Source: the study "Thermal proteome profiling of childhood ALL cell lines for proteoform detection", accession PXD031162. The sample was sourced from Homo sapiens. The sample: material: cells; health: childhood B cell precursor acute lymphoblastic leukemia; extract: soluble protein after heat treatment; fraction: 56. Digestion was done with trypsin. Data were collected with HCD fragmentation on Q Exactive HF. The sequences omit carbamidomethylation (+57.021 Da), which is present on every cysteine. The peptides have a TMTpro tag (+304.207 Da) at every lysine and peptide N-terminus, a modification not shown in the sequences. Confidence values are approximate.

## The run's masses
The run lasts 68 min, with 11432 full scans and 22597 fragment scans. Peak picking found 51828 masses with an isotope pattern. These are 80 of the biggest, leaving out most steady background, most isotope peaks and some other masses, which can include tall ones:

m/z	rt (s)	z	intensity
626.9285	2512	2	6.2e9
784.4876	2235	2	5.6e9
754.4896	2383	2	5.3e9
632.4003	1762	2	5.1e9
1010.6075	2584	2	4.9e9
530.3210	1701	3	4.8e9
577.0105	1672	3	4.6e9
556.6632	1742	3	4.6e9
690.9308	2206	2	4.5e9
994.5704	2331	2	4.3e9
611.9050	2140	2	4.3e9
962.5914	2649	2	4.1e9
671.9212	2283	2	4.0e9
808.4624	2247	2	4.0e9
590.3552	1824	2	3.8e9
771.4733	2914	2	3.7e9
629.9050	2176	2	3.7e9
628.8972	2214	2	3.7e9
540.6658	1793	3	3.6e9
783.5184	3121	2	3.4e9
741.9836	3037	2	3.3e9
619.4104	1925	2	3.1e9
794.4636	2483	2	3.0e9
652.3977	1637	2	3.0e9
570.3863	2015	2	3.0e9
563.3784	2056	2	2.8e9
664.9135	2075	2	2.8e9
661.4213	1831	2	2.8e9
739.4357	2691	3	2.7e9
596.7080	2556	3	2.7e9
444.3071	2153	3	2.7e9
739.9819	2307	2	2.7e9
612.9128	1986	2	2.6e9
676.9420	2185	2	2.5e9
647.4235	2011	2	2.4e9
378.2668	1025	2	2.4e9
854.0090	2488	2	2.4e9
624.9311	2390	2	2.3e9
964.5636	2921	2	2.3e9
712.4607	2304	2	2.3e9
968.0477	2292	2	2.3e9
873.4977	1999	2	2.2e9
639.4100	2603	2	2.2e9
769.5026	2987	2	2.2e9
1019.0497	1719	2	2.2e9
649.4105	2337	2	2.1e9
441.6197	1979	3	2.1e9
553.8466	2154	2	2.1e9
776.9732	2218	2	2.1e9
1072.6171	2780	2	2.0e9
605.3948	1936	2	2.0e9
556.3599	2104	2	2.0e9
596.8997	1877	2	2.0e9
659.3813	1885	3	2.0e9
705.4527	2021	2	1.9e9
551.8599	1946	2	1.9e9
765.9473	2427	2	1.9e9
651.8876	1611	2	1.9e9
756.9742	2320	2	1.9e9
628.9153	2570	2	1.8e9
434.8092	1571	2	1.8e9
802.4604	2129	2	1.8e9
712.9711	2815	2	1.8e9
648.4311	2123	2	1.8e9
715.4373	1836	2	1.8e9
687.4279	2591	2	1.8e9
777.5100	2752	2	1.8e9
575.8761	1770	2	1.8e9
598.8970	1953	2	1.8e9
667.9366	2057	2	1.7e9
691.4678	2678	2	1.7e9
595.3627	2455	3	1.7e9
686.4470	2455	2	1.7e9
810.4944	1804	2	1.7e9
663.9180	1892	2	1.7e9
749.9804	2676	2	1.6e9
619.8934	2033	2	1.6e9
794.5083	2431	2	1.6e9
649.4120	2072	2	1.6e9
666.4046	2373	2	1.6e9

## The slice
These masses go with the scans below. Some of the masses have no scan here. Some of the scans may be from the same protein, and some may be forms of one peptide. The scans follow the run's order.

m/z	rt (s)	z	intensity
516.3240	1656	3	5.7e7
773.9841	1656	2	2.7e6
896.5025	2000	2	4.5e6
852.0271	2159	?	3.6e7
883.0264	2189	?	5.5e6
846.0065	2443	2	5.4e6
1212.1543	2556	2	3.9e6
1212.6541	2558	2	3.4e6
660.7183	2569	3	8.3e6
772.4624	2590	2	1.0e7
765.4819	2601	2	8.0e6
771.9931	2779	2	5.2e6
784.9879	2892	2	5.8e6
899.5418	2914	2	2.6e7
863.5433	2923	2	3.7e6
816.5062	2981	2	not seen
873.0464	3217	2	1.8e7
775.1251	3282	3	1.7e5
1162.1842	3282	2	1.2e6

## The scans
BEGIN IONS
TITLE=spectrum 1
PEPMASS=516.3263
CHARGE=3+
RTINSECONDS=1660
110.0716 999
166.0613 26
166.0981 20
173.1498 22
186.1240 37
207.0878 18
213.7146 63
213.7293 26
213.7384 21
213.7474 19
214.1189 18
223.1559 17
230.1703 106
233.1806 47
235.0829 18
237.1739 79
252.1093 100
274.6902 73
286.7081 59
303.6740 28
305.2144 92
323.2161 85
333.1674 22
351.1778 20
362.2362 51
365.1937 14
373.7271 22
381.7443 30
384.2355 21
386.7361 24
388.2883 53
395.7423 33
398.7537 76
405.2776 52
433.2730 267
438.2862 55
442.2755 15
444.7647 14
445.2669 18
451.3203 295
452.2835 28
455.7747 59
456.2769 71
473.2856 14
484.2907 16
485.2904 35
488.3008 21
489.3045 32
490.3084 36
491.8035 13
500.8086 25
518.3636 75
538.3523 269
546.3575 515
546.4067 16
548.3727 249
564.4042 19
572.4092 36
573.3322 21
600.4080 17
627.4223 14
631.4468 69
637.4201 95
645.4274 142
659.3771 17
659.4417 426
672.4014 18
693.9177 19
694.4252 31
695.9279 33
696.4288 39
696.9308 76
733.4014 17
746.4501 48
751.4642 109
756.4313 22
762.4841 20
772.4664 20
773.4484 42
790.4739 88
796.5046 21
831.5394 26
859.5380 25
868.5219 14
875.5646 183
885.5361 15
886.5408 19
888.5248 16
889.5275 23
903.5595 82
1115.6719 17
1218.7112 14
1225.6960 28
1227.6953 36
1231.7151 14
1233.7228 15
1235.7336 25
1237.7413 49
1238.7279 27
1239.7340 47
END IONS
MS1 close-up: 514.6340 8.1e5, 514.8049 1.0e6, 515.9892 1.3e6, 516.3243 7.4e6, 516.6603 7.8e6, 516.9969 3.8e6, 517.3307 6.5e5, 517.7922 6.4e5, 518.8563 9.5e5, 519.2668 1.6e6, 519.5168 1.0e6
Proposed sequence: GALIHNVSK
How sure: firm
Other contenders: none in contention
Peak annotations: Imm-H at 110.0716, b(3) at 546.3575, b(4) at 659.4417, y(1) at 451.3203, y(2) at 538.3523, b(2) at 433.2730, y(4) at 751.4642, internal HN at 252.1093, y(3) at 637.4201, cleaved tag at 305.2144, b(5)²⁺ at 398.7537, a(3) at 518.3636, a(4) at 631.4468, b(6)²⁺ at 455.7747, a(2) at 405.2776, b(1) at 362.2362, internal NV-CO at 186.1240, b(5) at 796.5046, internal HNV at 351.1778, internal NV at 214.1189, y(5) at 888.5248, y(5)²⁺ at 444.7647, internal IHN at 365.1937

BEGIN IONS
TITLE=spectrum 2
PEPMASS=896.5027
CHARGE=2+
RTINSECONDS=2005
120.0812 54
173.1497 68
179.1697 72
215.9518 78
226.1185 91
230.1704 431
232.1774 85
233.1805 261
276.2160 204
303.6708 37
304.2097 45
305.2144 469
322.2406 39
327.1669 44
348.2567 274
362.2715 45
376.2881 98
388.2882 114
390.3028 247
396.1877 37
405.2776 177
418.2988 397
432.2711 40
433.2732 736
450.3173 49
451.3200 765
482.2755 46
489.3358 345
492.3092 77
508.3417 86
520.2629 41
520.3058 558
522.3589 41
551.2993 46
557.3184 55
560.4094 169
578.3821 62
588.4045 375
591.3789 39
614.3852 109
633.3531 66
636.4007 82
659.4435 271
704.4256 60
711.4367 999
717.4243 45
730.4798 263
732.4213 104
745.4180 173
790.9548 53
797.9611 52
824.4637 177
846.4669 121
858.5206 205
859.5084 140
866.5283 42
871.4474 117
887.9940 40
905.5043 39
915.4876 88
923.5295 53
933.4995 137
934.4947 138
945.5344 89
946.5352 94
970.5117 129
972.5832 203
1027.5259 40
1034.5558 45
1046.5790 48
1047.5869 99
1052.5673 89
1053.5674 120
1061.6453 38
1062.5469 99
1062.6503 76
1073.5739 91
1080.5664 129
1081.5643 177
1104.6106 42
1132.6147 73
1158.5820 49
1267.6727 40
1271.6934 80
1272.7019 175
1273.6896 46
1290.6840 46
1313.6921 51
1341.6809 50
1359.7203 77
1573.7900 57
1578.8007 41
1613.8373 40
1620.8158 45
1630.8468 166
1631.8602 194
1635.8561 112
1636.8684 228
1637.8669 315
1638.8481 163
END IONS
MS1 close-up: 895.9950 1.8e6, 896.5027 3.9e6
Proposed sequence: QSPQTSFPYK selected as M+1
How sure: firm
Other contenders: none in contention
Peak annotations: y(3) at 711.4367, y(1) at 451.3200, b(1) at 433.2732, b(2) at 520.3058, cleaved tag at 305.2144, a(1) at 405.2776, b(7) 13C at 1081.5643, y(8) 13C at 1272.7019, b(4) at 745.4180, b(6) 13C at 934.4947, b(6) at 933.4995, b(7) at 1080.5664, b(5) at 846.4669, a(7) 13C at 1053.5674, y(2) at 614.3852, y(6) 13C at 1047.5869, b(7)-H2O at 1062.5469, y(5) 13C at 946.5352, a(7) at 1052.5673, y(5) at 945.5344, b(6)-H2O at 915.4876, y(8) at 1271.6934, a(2) at 492.3092, Imm-F at 120.0812, y(6) at 1046.5790, a(4) at 717.4243, internal PQT at 327.1669, a(6) at 905.5043

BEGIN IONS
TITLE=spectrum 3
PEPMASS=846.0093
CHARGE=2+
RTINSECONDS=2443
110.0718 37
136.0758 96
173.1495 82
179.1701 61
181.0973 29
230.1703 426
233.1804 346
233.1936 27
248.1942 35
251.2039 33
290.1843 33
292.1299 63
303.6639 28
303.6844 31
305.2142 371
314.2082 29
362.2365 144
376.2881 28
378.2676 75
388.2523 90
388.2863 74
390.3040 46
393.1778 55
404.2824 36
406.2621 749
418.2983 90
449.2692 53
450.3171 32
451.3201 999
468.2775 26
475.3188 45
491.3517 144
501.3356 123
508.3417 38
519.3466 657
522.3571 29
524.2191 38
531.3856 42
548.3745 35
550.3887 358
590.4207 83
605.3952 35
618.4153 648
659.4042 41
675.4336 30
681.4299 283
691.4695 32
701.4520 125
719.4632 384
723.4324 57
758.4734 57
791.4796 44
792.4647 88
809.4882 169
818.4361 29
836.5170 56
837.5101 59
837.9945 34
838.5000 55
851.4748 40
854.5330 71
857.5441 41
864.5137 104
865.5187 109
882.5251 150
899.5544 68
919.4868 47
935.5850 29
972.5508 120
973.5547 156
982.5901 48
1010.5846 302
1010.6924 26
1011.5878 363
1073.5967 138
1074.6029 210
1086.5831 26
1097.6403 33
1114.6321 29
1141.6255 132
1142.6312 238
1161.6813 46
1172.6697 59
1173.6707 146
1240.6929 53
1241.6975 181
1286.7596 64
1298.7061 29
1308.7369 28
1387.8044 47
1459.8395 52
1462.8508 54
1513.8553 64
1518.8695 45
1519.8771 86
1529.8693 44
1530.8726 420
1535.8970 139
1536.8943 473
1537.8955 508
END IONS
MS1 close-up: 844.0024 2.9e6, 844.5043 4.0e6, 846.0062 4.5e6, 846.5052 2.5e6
Proposed sequence: TIVTYQMVK
How sure: firm
Other contenders: none in contention
Peak annotations: y(1) at 451.3201, b(1) at 406.2621, b(2) at 519.3466, b(3) at 618.4153, b(4) at 719.4632, cleaved tag at 305.2142, b(6) 13C at 1011.5878, y(2) at 550.3887, b(6) at 1010.5846, y(3) at 681.4299, y(4) at 809.4882, b(5) at 882.5251, a(2) at 491.3517, y(6) at 1073.5967, b(7) at 1141.6255, b(4)-H2O at 701.4520, b(2)-H2O at 501.3356, y(5) at 972.5508, b(5)-H2O 13C at 865.5187, b(5)-H2O at 864.5137, Imm-Y at 136.0758, y(4)-NH3 at 792.4647, a(3) at 590.4207, a(1) at 378.2676, a(5) at 854.5330, internal YQ at 292.1299, y(7) at 1172.6697, internal TYQ at 393.1778, b(8) at 1240.6929, a(6) at 982.5901, y(4)-H2O at 791.4796, internal TYQM at 524.2191, a(4) at 691.4695, internal IVT at 314.2082

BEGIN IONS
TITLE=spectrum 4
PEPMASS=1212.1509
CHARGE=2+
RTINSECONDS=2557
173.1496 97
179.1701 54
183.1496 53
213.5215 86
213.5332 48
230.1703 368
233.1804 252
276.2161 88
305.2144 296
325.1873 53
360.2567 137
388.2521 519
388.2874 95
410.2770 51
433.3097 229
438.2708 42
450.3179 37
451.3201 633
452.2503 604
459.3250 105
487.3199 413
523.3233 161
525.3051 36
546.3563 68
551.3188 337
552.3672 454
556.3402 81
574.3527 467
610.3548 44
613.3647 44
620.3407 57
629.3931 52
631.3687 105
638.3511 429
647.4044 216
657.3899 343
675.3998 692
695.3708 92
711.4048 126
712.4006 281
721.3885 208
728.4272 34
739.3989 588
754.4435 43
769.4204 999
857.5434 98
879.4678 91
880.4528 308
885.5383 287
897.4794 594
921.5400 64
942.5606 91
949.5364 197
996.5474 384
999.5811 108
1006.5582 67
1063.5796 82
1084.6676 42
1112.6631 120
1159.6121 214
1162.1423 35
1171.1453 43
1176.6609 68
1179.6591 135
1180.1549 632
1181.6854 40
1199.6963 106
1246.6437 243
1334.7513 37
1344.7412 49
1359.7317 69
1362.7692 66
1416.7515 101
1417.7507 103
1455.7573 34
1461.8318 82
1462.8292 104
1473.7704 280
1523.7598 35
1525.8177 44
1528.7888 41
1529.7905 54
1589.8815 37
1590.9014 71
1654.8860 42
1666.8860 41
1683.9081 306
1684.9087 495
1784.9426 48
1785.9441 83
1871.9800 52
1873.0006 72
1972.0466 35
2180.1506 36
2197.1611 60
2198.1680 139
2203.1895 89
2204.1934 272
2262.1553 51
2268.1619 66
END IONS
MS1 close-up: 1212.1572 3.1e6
Proposed sequence: M[+15.9949]VSTPIGGLSYVQGCTK selected as M+1
How sure: firm
Other contenders: none in contention
Peak annotations: y(4) at 769.4204, b(4)-CH4SO at 675.3998, y(1) at 451.3201, prec-CH4SO²⁺ 13C at 1180.1549, b(1) at 452.2503, y(5) at 897.4794, b(4) at 739.3989, y(13) 13C at 1684.9087, b(3)-CH4SO at 574.3527, y(2) at 552.3672, b(3) at 638.3511, b(2)-CH4SO at 487.3199, y(6) at 996.5474, b(2) at 551.3188, y(5)-NH3 at 880.4528, y(13) at 1683.9081, cleaved tag at 305.2144, b(6)-CH4SO at 885.5383, y(3) at 712.4006, y(11) at 1473.7704, y(8) at 1246.6437, y(1)-H2O at 433.3097, y(7) at 1159.6121, b(4)-H2O at 721.3885, b(6) at 949.5364, a(2) at 523.3233, prec-CH4SO²⁺ at 1179.6591, a(4) at 711.4048, b(9)-CH4SO at 1112.6631, b(8)-CH4SO at 999.5811, b(10)-CH4SO at 1199.6963, b(12)-CH4SO 13C at 1462.8292, y(10) 13C at 1417.7507, y(10) at 1416.7515, y(3)-NH3 at 695.3708, y(5)-H2O at 879.4678, b(7)-CH4SO at 942.5606, y(14) 13C at 1785.9441, b(8) at 1063.5796, b(12)-CH4SO at 1461.8318, y(9) at 1359.7317, b(9) at 1176.6609, b(7) at 1006.5582, b(11)-CH4SO at 1362.7692, a(6) at 921.5400, b(3)-H2O at 620.3407, internal PIGG at 325.1873, y(15) at 1871.9800, y(14) at 1784.9426, a(3) at 610.3548, b(12) at 1525.8177, internal PIGGL at 438.2708, y(13)-NH3 at 1666.8860, b(13)-CH4SO at 1589.8815, internal PIGGLS at 525.3051, y(11)-H2O at 1455.7573

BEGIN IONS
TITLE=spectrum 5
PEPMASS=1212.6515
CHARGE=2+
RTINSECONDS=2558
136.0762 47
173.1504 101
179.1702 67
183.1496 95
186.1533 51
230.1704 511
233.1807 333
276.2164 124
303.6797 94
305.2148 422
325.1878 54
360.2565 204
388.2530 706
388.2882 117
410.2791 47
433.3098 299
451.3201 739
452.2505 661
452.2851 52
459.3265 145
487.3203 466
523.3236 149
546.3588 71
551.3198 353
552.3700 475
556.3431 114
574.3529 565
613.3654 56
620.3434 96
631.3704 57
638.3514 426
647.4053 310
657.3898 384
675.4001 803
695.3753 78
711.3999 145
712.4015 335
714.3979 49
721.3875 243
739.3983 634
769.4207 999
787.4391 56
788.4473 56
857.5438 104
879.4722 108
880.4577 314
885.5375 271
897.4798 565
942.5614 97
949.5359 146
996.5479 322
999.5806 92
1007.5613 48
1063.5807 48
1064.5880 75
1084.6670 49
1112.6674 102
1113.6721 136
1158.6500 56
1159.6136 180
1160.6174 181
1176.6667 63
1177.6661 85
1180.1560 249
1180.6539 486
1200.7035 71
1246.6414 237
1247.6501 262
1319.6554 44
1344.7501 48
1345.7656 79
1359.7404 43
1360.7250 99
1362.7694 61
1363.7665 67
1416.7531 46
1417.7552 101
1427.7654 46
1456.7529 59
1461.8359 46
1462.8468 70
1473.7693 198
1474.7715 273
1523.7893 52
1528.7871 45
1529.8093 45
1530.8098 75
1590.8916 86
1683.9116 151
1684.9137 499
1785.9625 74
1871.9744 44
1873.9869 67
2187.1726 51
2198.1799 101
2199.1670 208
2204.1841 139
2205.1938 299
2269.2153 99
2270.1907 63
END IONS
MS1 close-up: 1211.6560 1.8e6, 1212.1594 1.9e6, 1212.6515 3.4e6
Proposed sequence: M[+15.9949]VSTPIGGLSYVQGCTK selected as M+2
How sure: firm
Other contenders: none in contention
Peak annotations: y(4) at 769.4207, b(4)-CH4SO at 675.4001, y(1) at 451.3201, b(1) at 452.2505, b(4) at 739.3983, b(3)-CH4SO at 574.3529, y(5) at 897.4798, y(13) 13C at 1684.9137, y(2) at 552.3700, b(2)-CH4SO at 487.3203, b(3) at 638.3514, cleaved tag at 305.2148, b(2) at 551.3198, y(3) at 712.4015, y(6) at 996.5479, y(5)-NH3 at 880.4577, y(1)-H2O at 433.3098, y(11) 13C at 1474.7715, b(6)-CH4SO at 885.5375, y(8) 13C at 1247.6501, b(4)-H2O at 721.3875, y(8) at 1246.6414, y(11) at 1473.7693, y(7) 13C at 1160.6174, y(7) at 1159.6136, y(13) at 1683.9116, a(2) at 523.3236, b(6) at 949.5359, a(4) at 711.3999, b(9)-CH4SO 13C at 1113.6721, y(5)-H2O at 879.4722, b(9)-CH4SO at 1112.6674, y(10) 13C at 1417.7552, b(7)-CH4SO at 942.5614, b(3)-H2O at 620.3434, b(8)-CH4SO at 999.5806, b(9) 13C at 1177.6661, y(3)-NH3 at 695.3753, b(8) 13C at 1064.5880, b(12)-CH4SO 13C at 1462.8468, b(11)-CH4SO 13C at 1363.7665, b(9) at 1176.6667, b(11)-CH4SO at 1362.7694, y(11)-NH3 at 1456.7529, b(9)-H2O at 1158.6500, internal PIGG at 325.1878, b(8) at 1063.5807, Imm-Y at 136.0762, y(10) at 1416.7531, b(12)-CH4SO at 1461.8359, y(15) at 1871.9744, y(9) at 1359.7404

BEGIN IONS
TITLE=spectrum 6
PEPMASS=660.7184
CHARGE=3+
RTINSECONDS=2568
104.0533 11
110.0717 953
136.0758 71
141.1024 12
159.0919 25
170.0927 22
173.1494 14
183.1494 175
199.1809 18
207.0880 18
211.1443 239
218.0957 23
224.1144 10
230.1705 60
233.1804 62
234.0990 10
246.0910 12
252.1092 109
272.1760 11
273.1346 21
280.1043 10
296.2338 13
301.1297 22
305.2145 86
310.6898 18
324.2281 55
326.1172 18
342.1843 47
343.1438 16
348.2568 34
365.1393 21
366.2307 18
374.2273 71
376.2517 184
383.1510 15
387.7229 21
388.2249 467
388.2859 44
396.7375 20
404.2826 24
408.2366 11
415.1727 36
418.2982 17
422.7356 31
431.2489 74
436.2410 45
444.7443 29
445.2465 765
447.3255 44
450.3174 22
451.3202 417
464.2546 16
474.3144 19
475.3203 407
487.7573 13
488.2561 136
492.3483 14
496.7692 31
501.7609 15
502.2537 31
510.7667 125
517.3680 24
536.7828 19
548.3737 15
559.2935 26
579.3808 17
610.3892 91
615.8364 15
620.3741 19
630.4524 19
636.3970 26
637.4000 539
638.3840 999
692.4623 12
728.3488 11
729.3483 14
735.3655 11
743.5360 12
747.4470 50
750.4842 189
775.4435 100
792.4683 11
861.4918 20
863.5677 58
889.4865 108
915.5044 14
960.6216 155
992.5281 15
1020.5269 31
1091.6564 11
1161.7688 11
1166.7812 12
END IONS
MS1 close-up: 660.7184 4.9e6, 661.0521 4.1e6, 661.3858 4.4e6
Proposed sequence: AVYHNMPLIWK
How sure: firm
Other contenders: none in contention
Peak annotations: b(3) at 638.3840, Imm-H at 110.0717, b(5)²⁺ at 445.2465, y(2) at 637.4000, b(4)²⁺ at 388.2249, y(1) at 451.3202, b(2) at 475.3203, internal PL at 211.1443, y(3) at 750.4842, b(1) at 376.2517, internal PL-CO at 183.1494, y(5) at 960.6216, b(6)²⁺ at 510.7667, internal HN at 252.1092, b(5) at 889.4865, b(4) at 775.4435, a(3) at 610.3892, cleaved tag at 305.2145, Imm-Y at 136.0758, y(4) at 863.5677, internal PLI at 324.2281, a(4) at 747.4470, internal MPL at 342.1843, b(5)-H2O²⁺ at 436.2410, a(2) at 447.3255, internal YHN at 415.1727, a(1) at 348.2568, b(6)-NH3²⁺ at 502.2537, b(6) at 1020.5269, b(7)²⁺ at 559.2935, Imm-W at 159.0919, internal NM-CO at 218.0957, internal YH at 301.1297, internal YH-CO at 273.1346, a(5) at 861.4918, b(3)-H2O at 620.3741, y(2)-NH3²⁺ at 310.6898, internal NMP at 343.1438, b(6)-H2O²⁺ at 501.7609, a(6) at 992.5281, b(8)²⁺ at 615.8364, internal HNM at 383.1510, internal NM at 246.0910, y(6) at 1091.6564, Imm-M at 104.0533, internal HN-CO at 224.1144

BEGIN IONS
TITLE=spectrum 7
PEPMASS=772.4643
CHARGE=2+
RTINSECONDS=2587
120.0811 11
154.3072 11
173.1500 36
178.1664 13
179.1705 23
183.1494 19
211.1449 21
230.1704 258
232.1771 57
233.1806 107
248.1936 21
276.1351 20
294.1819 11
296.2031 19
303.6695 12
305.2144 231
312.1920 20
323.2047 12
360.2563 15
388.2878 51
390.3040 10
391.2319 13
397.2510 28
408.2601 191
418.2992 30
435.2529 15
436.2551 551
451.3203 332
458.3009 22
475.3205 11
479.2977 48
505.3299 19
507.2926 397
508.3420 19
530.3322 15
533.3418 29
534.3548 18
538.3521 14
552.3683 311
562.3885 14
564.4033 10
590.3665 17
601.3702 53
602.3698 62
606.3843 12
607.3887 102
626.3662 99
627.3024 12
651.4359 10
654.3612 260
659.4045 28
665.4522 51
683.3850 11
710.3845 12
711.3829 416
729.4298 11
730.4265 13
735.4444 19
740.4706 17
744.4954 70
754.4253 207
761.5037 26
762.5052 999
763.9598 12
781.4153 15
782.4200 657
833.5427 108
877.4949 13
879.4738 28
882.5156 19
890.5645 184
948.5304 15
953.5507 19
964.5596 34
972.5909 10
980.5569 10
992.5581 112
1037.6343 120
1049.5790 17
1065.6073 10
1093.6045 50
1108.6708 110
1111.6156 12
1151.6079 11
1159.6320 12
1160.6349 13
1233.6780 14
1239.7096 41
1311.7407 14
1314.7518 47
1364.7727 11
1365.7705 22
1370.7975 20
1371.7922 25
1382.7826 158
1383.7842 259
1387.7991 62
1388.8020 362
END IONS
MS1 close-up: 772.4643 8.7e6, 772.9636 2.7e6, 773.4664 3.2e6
Proposed sequence: MAFGAPLTK
How sure: firm
Other contenders: none in contention
Peak annotations: y(4) at 762.5052, b(5) at 782.4200, b(1) at 436.2551, b(4) at 711.3829, b(2) at 507.2926, y(1) at 451.3203, y(2) at 552.3683, b(3) at 654.3612, cleaved tag at 305.2144, a(5) at 754.4253, a(1) at 408.2601, y(6) at 890.5645, y(7) at 1037.6343, b(7) at 992.5581, y(8) at 1108.6708, y(5) at 833.5427, a(3) at 626.3662, y(4)-H2O at 744.4954, y(3) at 665.4522, b(8) at 1093.6045, a(2) at 479.2977, a(7) at 964.5596, b(6) at 879.4738, internal PL at 211.1449, internal AFG at 276.1351, internal PLT at 312.1920, internal PL-CO at 183.1494, y(2)-H2O at 534.3548, a(4) at 683.3850, internal PLT-H2O at 294.1819, Imm-F at 120.0811, a(8) at 1065.6073

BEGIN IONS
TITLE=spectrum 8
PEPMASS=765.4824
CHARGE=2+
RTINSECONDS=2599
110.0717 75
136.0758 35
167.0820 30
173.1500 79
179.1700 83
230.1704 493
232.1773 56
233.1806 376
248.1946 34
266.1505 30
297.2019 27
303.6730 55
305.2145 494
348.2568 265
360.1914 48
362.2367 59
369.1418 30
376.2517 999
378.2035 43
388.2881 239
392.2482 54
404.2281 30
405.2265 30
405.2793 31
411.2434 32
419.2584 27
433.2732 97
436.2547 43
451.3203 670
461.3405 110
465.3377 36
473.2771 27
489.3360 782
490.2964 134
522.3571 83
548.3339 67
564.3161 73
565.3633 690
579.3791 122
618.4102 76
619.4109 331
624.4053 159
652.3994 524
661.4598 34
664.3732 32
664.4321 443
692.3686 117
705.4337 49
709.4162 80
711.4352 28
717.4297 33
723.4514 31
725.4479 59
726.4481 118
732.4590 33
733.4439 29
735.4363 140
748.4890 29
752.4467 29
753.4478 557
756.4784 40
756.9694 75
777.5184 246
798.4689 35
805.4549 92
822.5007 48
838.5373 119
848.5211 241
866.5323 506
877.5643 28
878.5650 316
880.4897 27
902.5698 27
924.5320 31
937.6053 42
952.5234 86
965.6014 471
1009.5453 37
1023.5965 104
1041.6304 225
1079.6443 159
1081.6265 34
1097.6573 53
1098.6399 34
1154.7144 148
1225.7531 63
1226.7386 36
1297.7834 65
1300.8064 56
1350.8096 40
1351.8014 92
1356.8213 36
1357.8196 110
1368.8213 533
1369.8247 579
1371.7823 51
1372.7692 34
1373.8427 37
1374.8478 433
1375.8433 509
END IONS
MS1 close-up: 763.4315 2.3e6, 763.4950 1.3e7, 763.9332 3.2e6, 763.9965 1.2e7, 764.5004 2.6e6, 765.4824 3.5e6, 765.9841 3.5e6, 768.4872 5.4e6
Proposed sequence: ALYTLVNK
How sure: firm
Other contenders: none in contention
Peak annotations: b(1) at 376.2517, b(2) at 489.3360, y(2) at 565.3633, y(1) at 451.3203, b(4) at 753.4478, b(3) at 652.3994, b(5) at 866.5323, cleaved tag at 305.2145, b(6) at 965.6014, y(3) at 664.4321, y(5) at 878.5650, a(1) at 348.2568, y(4) at 777.5184, b(5)-H2O at 848.5211, y(6) at 1041.6304, b(7) at 1079.6443, a(3) at 624.4053, y(7) at 1154.7144, b(4)-H2O at 735.4363, a(5) at 838.5373, a(2) at 461.3405, prec-NH3²⁺ at 756.9694, y(2)-NH3 at 548.3339, a(4) at 725.4479, internal LYT-H2O at 360.1914, internal LYT at 378.2035, a(6) at 937.6053, prec-H2O²⁺ at 756.4784, Imm-Y at 136.0758

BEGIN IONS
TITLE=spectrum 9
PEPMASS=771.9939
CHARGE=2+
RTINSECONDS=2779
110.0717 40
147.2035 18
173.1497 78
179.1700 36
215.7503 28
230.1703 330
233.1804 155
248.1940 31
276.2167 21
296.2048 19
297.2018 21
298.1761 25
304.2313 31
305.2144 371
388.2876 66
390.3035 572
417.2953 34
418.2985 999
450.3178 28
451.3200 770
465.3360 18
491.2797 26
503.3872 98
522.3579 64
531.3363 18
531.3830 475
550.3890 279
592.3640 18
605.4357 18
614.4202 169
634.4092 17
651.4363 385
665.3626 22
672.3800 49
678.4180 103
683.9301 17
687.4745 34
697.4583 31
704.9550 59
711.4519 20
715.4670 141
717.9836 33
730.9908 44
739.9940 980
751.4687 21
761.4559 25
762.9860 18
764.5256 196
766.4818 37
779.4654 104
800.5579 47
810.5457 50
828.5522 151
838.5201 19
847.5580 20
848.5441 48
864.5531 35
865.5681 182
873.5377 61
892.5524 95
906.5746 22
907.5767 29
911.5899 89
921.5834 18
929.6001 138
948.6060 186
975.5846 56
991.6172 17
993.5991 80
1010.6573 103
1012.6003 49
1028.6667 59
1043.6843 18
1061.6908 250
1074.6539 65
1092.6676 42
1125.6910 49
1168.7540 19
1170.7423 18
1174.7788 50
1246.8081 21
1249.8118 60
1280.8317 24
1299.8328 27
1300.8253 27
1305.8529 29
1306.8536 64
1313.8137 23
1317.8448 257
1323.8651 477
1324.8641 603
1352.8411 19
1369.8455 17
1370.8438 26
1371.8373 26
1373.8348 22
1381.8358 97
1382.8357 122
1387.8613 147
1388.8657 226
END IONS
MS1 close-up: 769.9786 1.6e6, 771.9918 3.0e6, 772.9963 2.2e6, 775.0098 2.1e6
Proposed sequence: ILM[+15.9949]TLTVK
How sure: firm
Other contenders: none in contention
Peak annotations: b(1) at 418.2985, prec-CH4SO²⁺ at 739.9940, y(1) at 451.3200, a(1) at 390.3035, b(2) at 531.3830, y(3) at 651.4363, cleaved tag at 305.2144, y(2) at 550.3890, y(7)-CH4SO at 1061.6908, y(4) at 764.5256, y(6)-CH4SO at 948.6060, y(5) at 865.5681, b(3)-CH4SO at 614.4202, b(5)-CH4SO at 828.5522, b(4)-CH4SO at 715.4670, b(6)-CH4SO at 929.6001, b(4) at 779.4654, b(3) at 678.4180, a(2) at 503.3872, b(5) at 892.5524, b(6) at 993.5991, b(7)-H2O at 1074.6539, b(7)-CH4SO at 1028.6667, b(6)-H2O at 975.5846, y(7) at 1125.6910, y(6) at 1012.6003, y(5)-NH3 at 848.5441, b(7) at 1092.6676, a(5) at 864.5531, b(4)-H2O at 761.4559, a(4) at 751.4687, y(5)-H2O at 847.5580, prec-H2O²⁺ at 762.9860, y(3)-NH3 at 634.4092

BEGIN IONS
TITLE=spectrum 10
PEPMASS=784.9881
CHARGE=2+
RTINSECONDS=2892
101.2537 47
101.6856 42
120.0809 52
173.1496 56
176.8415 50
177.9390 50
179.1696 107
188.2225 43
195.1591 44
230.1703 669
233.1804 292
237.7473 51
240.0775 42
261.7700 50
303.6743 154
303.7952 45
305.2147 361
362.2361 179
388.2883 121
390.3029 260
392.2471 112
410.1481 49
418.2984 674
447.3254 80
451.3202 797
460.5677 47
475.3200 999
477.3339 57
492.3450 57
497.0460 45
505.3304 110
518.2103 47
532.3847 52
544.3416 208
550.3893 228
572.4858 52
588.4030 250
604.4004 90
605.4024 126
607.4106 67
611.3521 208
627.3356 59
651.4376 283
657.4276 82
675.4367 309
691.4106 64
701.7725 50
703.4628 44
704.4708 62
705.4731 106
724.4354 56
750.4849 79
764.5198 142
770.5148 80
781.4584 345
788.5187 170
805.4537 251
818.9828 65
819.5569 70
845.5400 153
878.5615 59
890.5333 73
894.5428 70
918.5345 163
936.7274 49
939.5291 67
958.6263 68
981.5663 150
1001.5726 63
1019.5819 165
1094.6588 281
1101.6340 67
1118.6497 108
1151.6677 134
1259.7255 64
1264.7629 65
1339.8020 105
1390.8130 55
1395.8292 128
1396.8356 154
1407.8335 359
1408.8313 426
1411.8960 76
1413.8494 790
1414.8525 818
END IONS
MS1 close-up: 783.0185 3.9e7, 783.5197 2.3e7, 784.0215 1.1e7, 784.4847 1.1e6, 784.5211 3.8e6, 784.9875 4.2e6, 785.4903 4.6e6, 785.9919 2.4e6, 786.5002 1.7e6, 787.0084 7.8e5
Proposed sequence: GLLSIGLCK
How sure: firm
Other contenders: none in contention
Peak annotations: b(2) at 475.3200, y(1) at 451.3202, cleaved tag at 305.2147, y(4) at 781.4584, b(4) at 675.4367, y(7) at 1094.6588, b(3) at 588.4030, y(2) at 611.3521, b(1) at 362.2361, b(5) at 788.5187, b(6) at 845.5400, y(6) at 981.5663, b(8) at 1118.6497, b(4)-H2O at 657.4276, b(5)-H2O at 770.5148, a(2) at 447.3254, y(5) at 894.5428, b(7) at 958.6263, y(3) at 724.4354

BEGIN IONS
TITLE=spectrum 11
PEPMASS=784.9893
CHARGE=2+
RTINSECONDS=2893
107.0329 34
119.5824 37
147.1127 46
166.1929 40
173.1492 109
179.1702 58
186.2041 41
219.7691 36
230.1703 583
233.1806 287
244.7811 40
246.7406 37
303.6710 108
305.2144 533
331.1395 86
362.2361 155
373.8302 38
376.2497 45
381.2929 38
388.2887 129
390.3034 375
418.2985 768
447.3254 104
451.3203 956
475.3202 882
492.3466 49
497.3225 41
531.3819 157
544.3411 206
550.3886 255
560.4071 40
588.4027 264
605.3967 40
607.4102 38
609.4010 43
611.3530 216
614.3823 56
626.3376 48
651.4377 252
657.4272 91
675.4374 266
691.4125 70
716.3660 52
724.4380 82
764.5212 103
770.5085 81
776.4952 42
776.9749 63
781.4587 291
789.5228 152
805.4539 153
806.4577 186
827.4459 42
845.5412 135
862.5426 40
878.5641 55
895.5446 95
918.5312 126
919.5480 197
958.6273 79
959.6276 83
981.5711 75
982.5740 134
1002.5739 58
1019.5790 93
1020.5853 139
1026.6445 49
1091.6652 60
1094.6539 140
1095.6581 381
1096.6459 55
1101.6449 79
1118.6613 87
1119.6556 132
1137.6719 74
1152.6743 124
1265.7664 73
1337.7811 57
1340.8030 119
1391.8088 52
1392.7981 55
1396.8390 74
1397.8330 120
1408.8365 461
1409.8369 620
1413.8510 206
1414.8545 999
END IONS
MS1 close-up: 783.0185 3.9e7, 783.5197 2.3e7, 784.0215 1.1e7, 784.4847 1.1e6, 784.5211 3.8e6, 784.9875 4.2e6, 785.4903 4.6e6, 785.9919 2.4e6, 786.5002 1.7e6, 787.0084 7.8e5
Same precursor as scan 10 and at about the same time. The peaks in common include scan 10's b(7), b(8), y(1), y(2), y(3), y(4), y(6) and y(7).
Proposed sequence: GLLSIGLCK
How sure: firm
Other contenders: none in contention
Peak annotations: y(1) at 451.3203, b(2) at 475.3202, cleaved tag at 305.2144, y(4) at 781.4587, b(4) at 675.4374, b(3) at 588.4027, y(2) at 611.3530, b(1) at 362.2361, y(7) at 1094.6539, b(6) at 845.5412, a(2) at 447.3254, b(4)-H2O at 657.4272, b(8) at 1118.6613, b(7) 13C at 959.6276, y(3) at 724.4380, b(5)-H2O at 770.5085, b(7) at 958.6273, y(6) at 981.5711, a(3) at 560.4071

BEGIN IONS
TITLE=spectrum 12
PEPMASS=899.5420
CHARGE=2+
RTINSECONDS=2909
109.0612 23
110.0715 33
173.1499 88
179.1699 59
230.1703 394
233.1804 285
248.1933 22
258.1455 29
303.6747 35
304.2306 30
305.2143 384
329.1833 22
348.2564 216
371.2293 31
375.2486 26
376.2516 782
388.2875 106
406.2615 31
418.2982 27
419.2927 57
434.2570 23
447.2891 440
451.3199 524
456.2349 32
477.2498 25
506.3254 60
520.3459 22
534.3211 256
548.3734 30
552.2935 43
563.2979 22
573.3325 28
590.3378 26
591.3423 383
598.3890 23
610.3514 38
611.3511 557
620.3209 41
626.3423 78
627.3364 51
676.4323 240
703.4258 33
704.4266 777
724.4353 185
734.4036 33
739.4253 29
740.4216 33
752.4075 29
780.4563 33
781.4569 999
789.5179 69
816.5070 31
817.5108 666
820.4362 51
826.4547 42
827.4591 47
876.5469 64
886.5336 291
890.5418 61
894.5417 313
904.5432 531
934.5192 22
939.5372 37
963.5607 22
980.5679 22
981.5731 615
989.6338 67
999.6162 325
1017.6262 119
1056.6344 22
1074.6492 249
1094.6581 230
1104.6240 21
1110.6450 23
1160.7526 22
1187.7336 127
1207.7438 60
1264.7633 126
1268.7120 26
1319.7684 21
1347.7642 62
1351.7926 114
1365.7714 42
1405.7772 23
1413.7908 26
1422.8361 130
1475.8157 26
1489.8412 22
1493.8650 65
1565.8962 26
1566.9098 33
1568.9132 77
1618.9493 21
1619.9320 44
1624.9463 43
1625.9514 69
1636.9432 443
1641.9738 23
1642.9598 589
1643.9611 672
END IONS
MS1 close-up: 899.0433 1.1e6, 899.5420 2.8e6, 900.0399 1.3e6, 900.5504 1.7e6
Compared with scan 11, this peptide measures about 229.11 Da heavier. Recurring here: that scan's y(1), y(2), y(3), y(4), y(6) and y(7). Moved by the same mass: that scan's b(1) to 591.3423 (b(4) here), b(2) to 704.4266 (b(5) here), b(3) to 817.5108 (b(6) here), b(4) to 904.5432 (b(7) here), b(6) to 1074.6492 (b(9) here).
Proposed sequence: AASGLLSIGLCK
How sure: firm
Other contenders: none in contention
Peak annotations: y(4) at 781.4569, b(1) at 376.2516, b(5) at 704.4266, b(6) at 817.5108, y(6) at 981.5731, y(2) at 611.3511, b(7) at 904.5432, y(1) at 451.3199, b(2) at 447.2891, cleaved tag at 305.2143, b(4) at 591.3423, b(8)-H2O at 999.6162, y(5) at 894.5417, b(7)-H2O at 886.5336, b(3) at 534.3211, b(9) at 1074.6492, a(5) at 676.4323, y(7) at 1094.6581, a(1) at 348.2564, y(3) at 724.4353, y(11) at 1422.8361, b(10) at 1187.7336, y(9) at 1264.7633, b(8) at 1017.6262, y(10) at 1351.7926, a(6) at 789.5179, a(8) at 989.6338, a(7) at 876.5469, b(11) at 1347.7642, prec-H2O²⁺ at 890.5418, y(8) at 1207.7438, a(3) at 506.3254, a(2) at 419.2927, internal SGLL at 371.2293, internal SGL at 258.1455, b(4)-H2O at 573.3325, y(6)-H2O at 963.5607, internal ASGL at 329.1833, b(9)-H2O at 1056.6344, a(11) at 1319.7684

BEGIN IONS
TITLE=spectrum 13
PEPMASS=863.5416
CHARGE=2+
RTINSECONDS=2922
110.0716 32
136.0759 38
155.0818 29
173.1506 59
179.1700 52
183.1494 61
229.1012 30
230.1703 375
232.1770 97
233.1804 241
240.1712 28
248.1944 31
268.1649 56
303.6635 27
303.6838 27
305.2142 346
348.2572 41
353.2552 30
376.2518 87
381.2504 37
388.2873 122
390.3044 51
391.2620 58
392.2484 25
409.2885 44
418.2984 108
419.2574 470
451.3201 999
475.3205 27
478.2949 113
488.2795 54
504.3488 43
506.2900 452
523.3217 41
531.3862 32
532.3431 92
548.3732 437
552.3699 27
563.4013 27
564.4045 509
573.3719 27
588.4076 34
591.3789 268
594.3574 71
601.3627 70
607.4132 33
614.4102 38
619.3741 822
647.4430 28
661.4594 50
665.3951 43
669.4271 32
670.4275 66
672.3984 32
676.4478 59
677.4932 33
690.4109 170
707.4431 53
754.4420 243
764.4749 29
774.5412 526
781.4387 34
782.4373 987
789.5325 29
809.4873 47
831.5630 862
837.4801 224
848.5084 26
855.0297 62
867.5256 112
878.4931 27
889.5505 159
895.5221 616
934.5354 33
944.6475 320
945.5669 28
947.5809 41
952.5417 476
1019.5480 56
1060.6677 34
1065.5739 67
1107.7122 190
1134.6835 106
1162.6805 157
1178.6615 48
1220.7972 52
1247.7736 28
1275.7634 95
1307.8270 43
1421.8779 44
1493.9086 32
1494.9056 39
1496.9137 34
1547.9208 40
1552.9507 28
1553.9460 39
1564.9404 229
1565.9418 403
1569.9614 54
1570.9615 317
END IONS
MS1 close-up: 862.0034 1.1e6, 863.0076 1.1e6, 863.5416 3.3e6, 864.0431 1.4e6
Proposed sequence: NSLYLGPILK
How sure: firm
Other contenders: none in contention
Peak annotations: y(1) at 451.3201, b(4) at 782.4373, y(5) at 831.5630, b(3) at 619.3741, b(5) at 895.5221, y(4) at 774.5412, y(2) at 564.4045, b(6) at 952.5417, b(1) at 419.2574, b(2) at 506.2900, cleaved tag at 305.2142, y(6) at 944.6475, a(3) at 591.3789, a(4) at 754.4420, y(7) at 1107.7122, b(8) at 1162.6805, a(2) at 478.2949, a(5) at 867.5256, a(8) at 1134.6835, b(9) at 1275.7634, b(3)-H2O at 601.3627, prec-NH3²⁺ at 855.0297, a(1) at 391.2620, internal LGP at 268.1649, b(2)-H2O at 488.2795, y(8) at 1220.7972, y(9) at 1307.8270, Imm-Y at 136.0759, internal LGPI at 381.2504, b(6)-H2O at 934.5354, y(3) at 677.4932, internal GP at 155.0818, a(9) at 1247.7736, b(5)-NH3 at 878.4931

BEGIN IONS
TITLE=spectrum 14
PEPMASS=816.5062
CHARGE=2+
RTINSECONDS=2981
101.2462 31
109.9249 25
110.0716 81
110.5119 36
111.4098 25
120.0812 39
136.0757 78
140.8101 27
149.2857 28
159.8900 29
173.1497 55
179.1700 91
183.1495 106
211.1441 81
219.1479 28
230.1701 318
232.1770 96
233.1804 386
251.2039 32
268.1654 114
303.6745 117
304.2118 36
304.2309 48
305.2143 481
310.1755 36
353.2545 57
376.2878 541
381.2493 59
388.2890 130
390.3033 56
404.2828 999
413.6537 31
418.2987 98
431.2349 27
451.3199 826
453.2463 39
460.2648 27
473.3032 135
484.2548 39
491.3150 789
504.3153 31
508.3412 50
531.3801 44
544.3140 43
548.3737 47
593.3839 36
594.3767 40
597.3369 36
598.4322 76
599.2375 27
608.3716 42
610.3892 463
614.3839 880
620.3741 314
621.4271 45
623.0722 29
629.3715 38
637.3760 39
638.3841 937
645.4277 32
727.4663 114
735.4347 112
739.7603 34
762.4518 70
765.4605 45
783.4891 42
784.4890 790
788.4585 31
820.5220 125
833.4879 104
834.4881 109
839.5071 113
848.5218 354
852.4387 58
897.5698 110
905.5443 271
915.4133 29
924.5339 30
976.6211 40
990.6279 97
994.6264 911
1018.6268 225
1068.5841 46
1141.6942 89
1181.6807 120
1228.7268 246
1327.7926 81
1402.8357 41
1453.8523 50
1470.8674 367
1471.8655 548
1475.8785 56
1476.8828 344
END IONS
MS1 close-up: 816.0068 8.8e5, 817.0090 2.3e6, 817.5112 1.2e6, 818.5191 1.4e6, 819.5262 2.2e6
Proposed sequence: VSFPIGIYK
How sure: firm
Other contenders: none in contention
Peak annotations: b(1) at 404.2828, b(3) at 638.3841, y(6) at 994.6264, y(2) at 614.3839, y(1) at 451.3199, y(4) at 784.4890, b(2) at 491.3150, a(1) at 376.2878, cleaved tag at 305.2143, a(3) at 610.3892, b(5) at 848.5218, b(3)-H2O at 620.3741, b(6) at 905.5443, y(8) at 1228.7268, b(7) at 1018.6268, b(2)-H2O at 473.3032, a(5) at 820.5220, b(8) at 1181.6807, internal PIG at 268.1654, y(3) at 727.4663, b(4) at 735.4347, y(5) at 897.5698, internal PI-CO at 183.1495, a(7) at 990.6279, y(7) at 1141.6942, internal PI at 211.1441, Imm-Y at 136.0757, internal PIGI at 381.2493, internal PIGIY at 544.3140, Imm-F at 120.0812

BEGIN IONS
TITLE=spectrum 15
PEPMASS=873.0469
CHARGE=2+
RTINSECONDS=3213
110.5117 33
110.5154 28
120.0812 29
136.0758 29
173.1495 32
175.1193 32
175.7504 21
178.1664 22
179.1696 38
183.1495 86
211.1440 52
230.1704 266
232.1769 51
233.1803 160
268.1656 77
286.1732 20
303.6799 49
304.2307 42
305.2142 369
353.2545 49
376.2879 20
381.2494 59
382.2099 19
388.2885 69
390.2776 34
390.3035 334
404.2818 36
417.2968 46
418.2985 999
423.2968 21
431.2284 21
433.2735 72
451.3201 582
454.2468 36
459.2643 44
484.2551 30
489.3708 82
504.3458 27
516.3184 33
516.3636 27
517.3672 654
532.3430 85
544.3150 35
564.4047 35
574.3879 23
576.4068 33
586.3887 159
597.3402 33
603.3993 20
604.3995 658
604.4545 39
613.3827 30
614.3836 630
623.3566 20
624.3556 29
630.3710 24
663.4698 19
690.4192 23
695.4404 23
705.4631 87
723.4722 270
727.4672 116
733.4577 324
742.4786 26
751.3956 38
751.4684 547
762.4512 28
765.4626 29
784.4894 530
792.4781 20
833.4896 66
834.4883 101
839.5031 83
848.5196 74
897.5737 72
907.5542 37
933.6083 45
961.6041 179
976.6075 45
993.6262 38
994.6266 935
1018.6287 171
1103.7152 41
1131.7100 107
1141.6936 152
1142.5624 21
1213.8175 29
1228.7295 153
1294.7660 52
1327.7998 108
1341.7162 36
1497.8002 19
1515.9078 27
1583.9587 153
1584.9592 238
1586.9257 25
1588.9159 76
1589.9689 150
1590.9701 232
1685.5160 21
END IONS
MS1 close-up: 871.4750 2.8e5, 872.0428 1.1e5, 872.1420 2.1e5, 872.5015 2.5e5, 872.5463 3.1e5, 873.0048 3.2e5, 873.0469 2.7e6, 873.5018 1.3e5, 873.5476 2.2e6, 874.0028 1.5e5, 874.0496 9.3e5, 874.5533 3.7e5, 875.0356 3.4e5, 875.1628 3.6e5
Compared with scan 14, this peptide measures about 113.08 Da heavier. The peaks in common include that scan's y(1), y(2), y(3), y(4), y(5), y(6), y(7) and y(8). Shifted by that mass: scan 14's b(1) to 517.3672 (b(2) here), b(2) to 604.3995 (b(3) here), b(3) to 751.4684 (b(4) here), b(4) to 848.5196 (b(5) here), b(5) to 961.6041 (b(6) here).
Proposed sequence: LVSFPIGIYK
How sure: firm
Other contenders: none in contention
Peak annotations: b(1) at 418.2985, y(6) at 994.6266, b(3) at 604.3995, b(2) at 517.3672, y(2) at 614.3836, y(1) at 451.3201, b(4) at 751.4684, y(4) at 784.4894, cleaved tag at 305.2142, a(1) at 390.3035, b(4)-H2O at 733.4577, a(4) at 723.4722, b(6) at 961.6041, b(7) at 1018.6287, b(3)-H2O at 586.3887, y(8) at 1228.7295, y(7) at 1141.6936, y(3) at 727.4672, y(9) at 1327.7998, b(8) at 1131.7100, internal PI-CO at 183.1495, a(2) at 489.3708, internal PIG at 268.1656, b(5) at 848.5196, y(5) at 897.5737, internal PIGI at 381.2494, b(9) at 1294.7660, internal PI at 211.1440, a(6) at 933.6083, a(8) at 1103.7152, internal PIGIY at 544.3150, a(3) at 576.4068, Imm-F at 120.0812, Imm-Y at 136.0758, internal VSFP at 431.2284

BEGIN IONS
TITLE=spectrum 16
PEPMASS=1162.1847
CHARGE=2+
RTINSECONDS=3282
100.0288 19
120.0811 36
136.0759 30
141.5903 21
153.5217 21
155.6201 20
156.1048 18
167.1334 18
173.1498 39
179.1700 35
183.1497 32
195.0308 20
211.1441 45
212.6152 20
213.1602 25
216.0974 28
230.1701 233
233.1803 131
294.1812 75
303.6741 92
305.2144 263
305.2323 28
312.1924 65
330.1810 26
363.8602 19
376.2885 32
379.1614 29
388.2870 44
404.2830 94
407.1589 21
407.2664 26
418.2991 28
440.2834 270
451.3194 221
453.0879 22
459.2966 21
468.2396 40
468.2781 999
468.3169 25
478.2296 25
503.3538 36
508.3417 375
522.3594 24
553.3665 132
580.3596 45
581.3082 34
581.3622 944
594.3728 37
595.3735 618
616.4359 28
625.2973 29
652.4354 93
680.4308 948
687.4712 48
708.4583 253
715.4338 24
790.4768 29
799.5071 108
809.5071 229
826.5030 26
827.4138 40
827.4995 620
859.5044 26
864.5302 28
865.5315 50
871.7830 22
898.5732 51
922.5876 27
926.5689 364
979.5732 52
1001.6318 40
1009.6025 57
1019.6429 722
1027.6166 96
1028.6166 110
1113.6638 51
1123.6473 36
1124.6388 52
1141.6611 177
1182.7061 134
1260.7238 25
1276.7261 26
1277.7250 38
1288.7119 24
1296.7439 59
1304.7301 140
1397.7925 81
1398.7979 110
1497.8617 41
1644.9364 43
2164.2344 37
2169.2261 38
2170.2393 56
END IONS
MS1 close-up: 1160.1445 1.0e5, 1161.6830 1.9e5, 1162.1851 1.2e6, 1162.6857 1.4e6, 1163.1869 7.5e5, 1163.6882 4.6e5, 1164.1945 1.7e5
Proposed sequence: YIVFVTNYPLTISGK
How sure: firm
Other contenders: none in contention
Peak annotations: b(1) at 468.2781, b(3) at 680.4308, b(2) at 581.3622, y(7) at 1019.6429, b(4) at 827.4995, y(3) at 595.3735, y(2) at 508.3417, b(5) at 926.5689, a(1) at 440.2834, cleaved tag at 305.2144, y(4) at 708.4583, y(5) at 809.5071, y(1) at 451.3194, b(7) at 1141.6611, b(8) at 1304.7301, y(8) at 1182.7061, a(2) at 553.3665, y(10) 13C at 1398.7979, b(6) 13C at 1028.6166, a(4) at 799.5071, b(6) at 1027.6166, a(3) at 652.4354, y(10) at 1397.7925, internal PLT-H2O at 294.1812, internal PLT at 312.1924, y(9) at 1296.7439, b(6)-H2O at 1009.6025, b(7)-NH3 at 1124.6388, a(7) at 1113.6638, a(5) at 898.5732, internal PL at 211.1441, y(7)-H2O at 1001.6318, a(8) 13C at 1277.7250, b(7)-H2O at 1123.6473, Imm-F at 120.0811, internal PL-CO at 183.1497, Imm-Y at 136.0759, internal TNY at 379.1614, internal TN at 216.0974, y(6) at 922.5876, a(8) at 1276.7261, internal IV at 213.1602, internal VTNY at 478.2296, internal IVFV at 459.2966

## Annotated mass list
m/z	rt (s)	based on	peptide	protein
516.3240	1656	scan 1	GALIHNVSK	PLCG2
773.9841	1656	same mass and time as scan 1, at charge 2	GALIHNVSK	PLCG2
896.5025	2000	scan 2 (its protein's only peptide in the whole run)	QSPQTSFPYK selected as M+1	MAP7D3 (rests on one peptide)
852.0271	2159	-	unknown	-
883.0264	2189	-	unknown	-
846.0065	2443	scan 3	TIVTYQMVK	HYOU1
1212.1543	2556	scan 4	M[+15.9949]VSTPIGGLSYVQGCTK selected as M+1	ACSF2
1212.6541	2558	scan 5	M[+15.9949]VSTPIGGLSYVQGCTK selected as M+2	ACSF2
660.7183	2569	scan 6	AVYHNMPLIWK	MRPS27
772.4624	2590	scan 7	MAFGAPLTK	ACADS
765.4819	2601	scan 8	ALYTLVNK	MRPS27
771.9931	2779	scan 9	ILM[+15.9949]TLTVK	PLCG2
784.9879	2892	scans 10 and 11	GLLSIGLCK	ACSF2
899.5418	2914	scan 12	AASGLLSIGLCK	ACSF2
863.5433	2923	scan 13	NSLYLGPILK	ACADS
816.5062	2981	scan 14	VSFPIGIYK	LRRC20
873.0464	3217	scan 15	LVSFPIGIYK	LRRC20
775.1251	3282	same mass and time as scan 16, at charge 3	YIVFVTNYPLTISGK	ACSF2
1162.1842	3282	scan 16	YIVFVTNYPLTISGK	ACSF2

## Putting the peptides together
- Scans 1 and 9: 2 peptides of 1-phosphatidylinositol 4,5-bisphosphate phosphodiesterase gamma-2 (PLCG2, P16885). These scans cover residues 793-801 and 1059-1066 of its 1265 residues.
- Scans 4, 5, 10, 11, 12 and 16: 4 peptides of Medium-chain acyl-CoA ligase ACSF2, mitochondrial (ACSF2, Q96CM8). These scans cover residues 50-66, 112-123 and 585-599 of its 615 residues.
- Scans 6 and 8: 2 peptides of Small ribosomal subunit protein mS27 (MRPS27, Q92552). These scans cover residues 125-132 and 242-252 of its 414 residues.
- Scans 7 and 13: 2 peptides of Short-chain specific acyl-CoA dehydrogenase, mitochondrial (ACADS, P16219). These scans cover residues 120-129 and 298-306 of its 412 residues.
- Scans 14 and 15: 2 peptides of Leucine-rich repeat-containing protein 20 (LRRC20, Q8TCA0). These scans cover residues 34-43 of its 184 residues.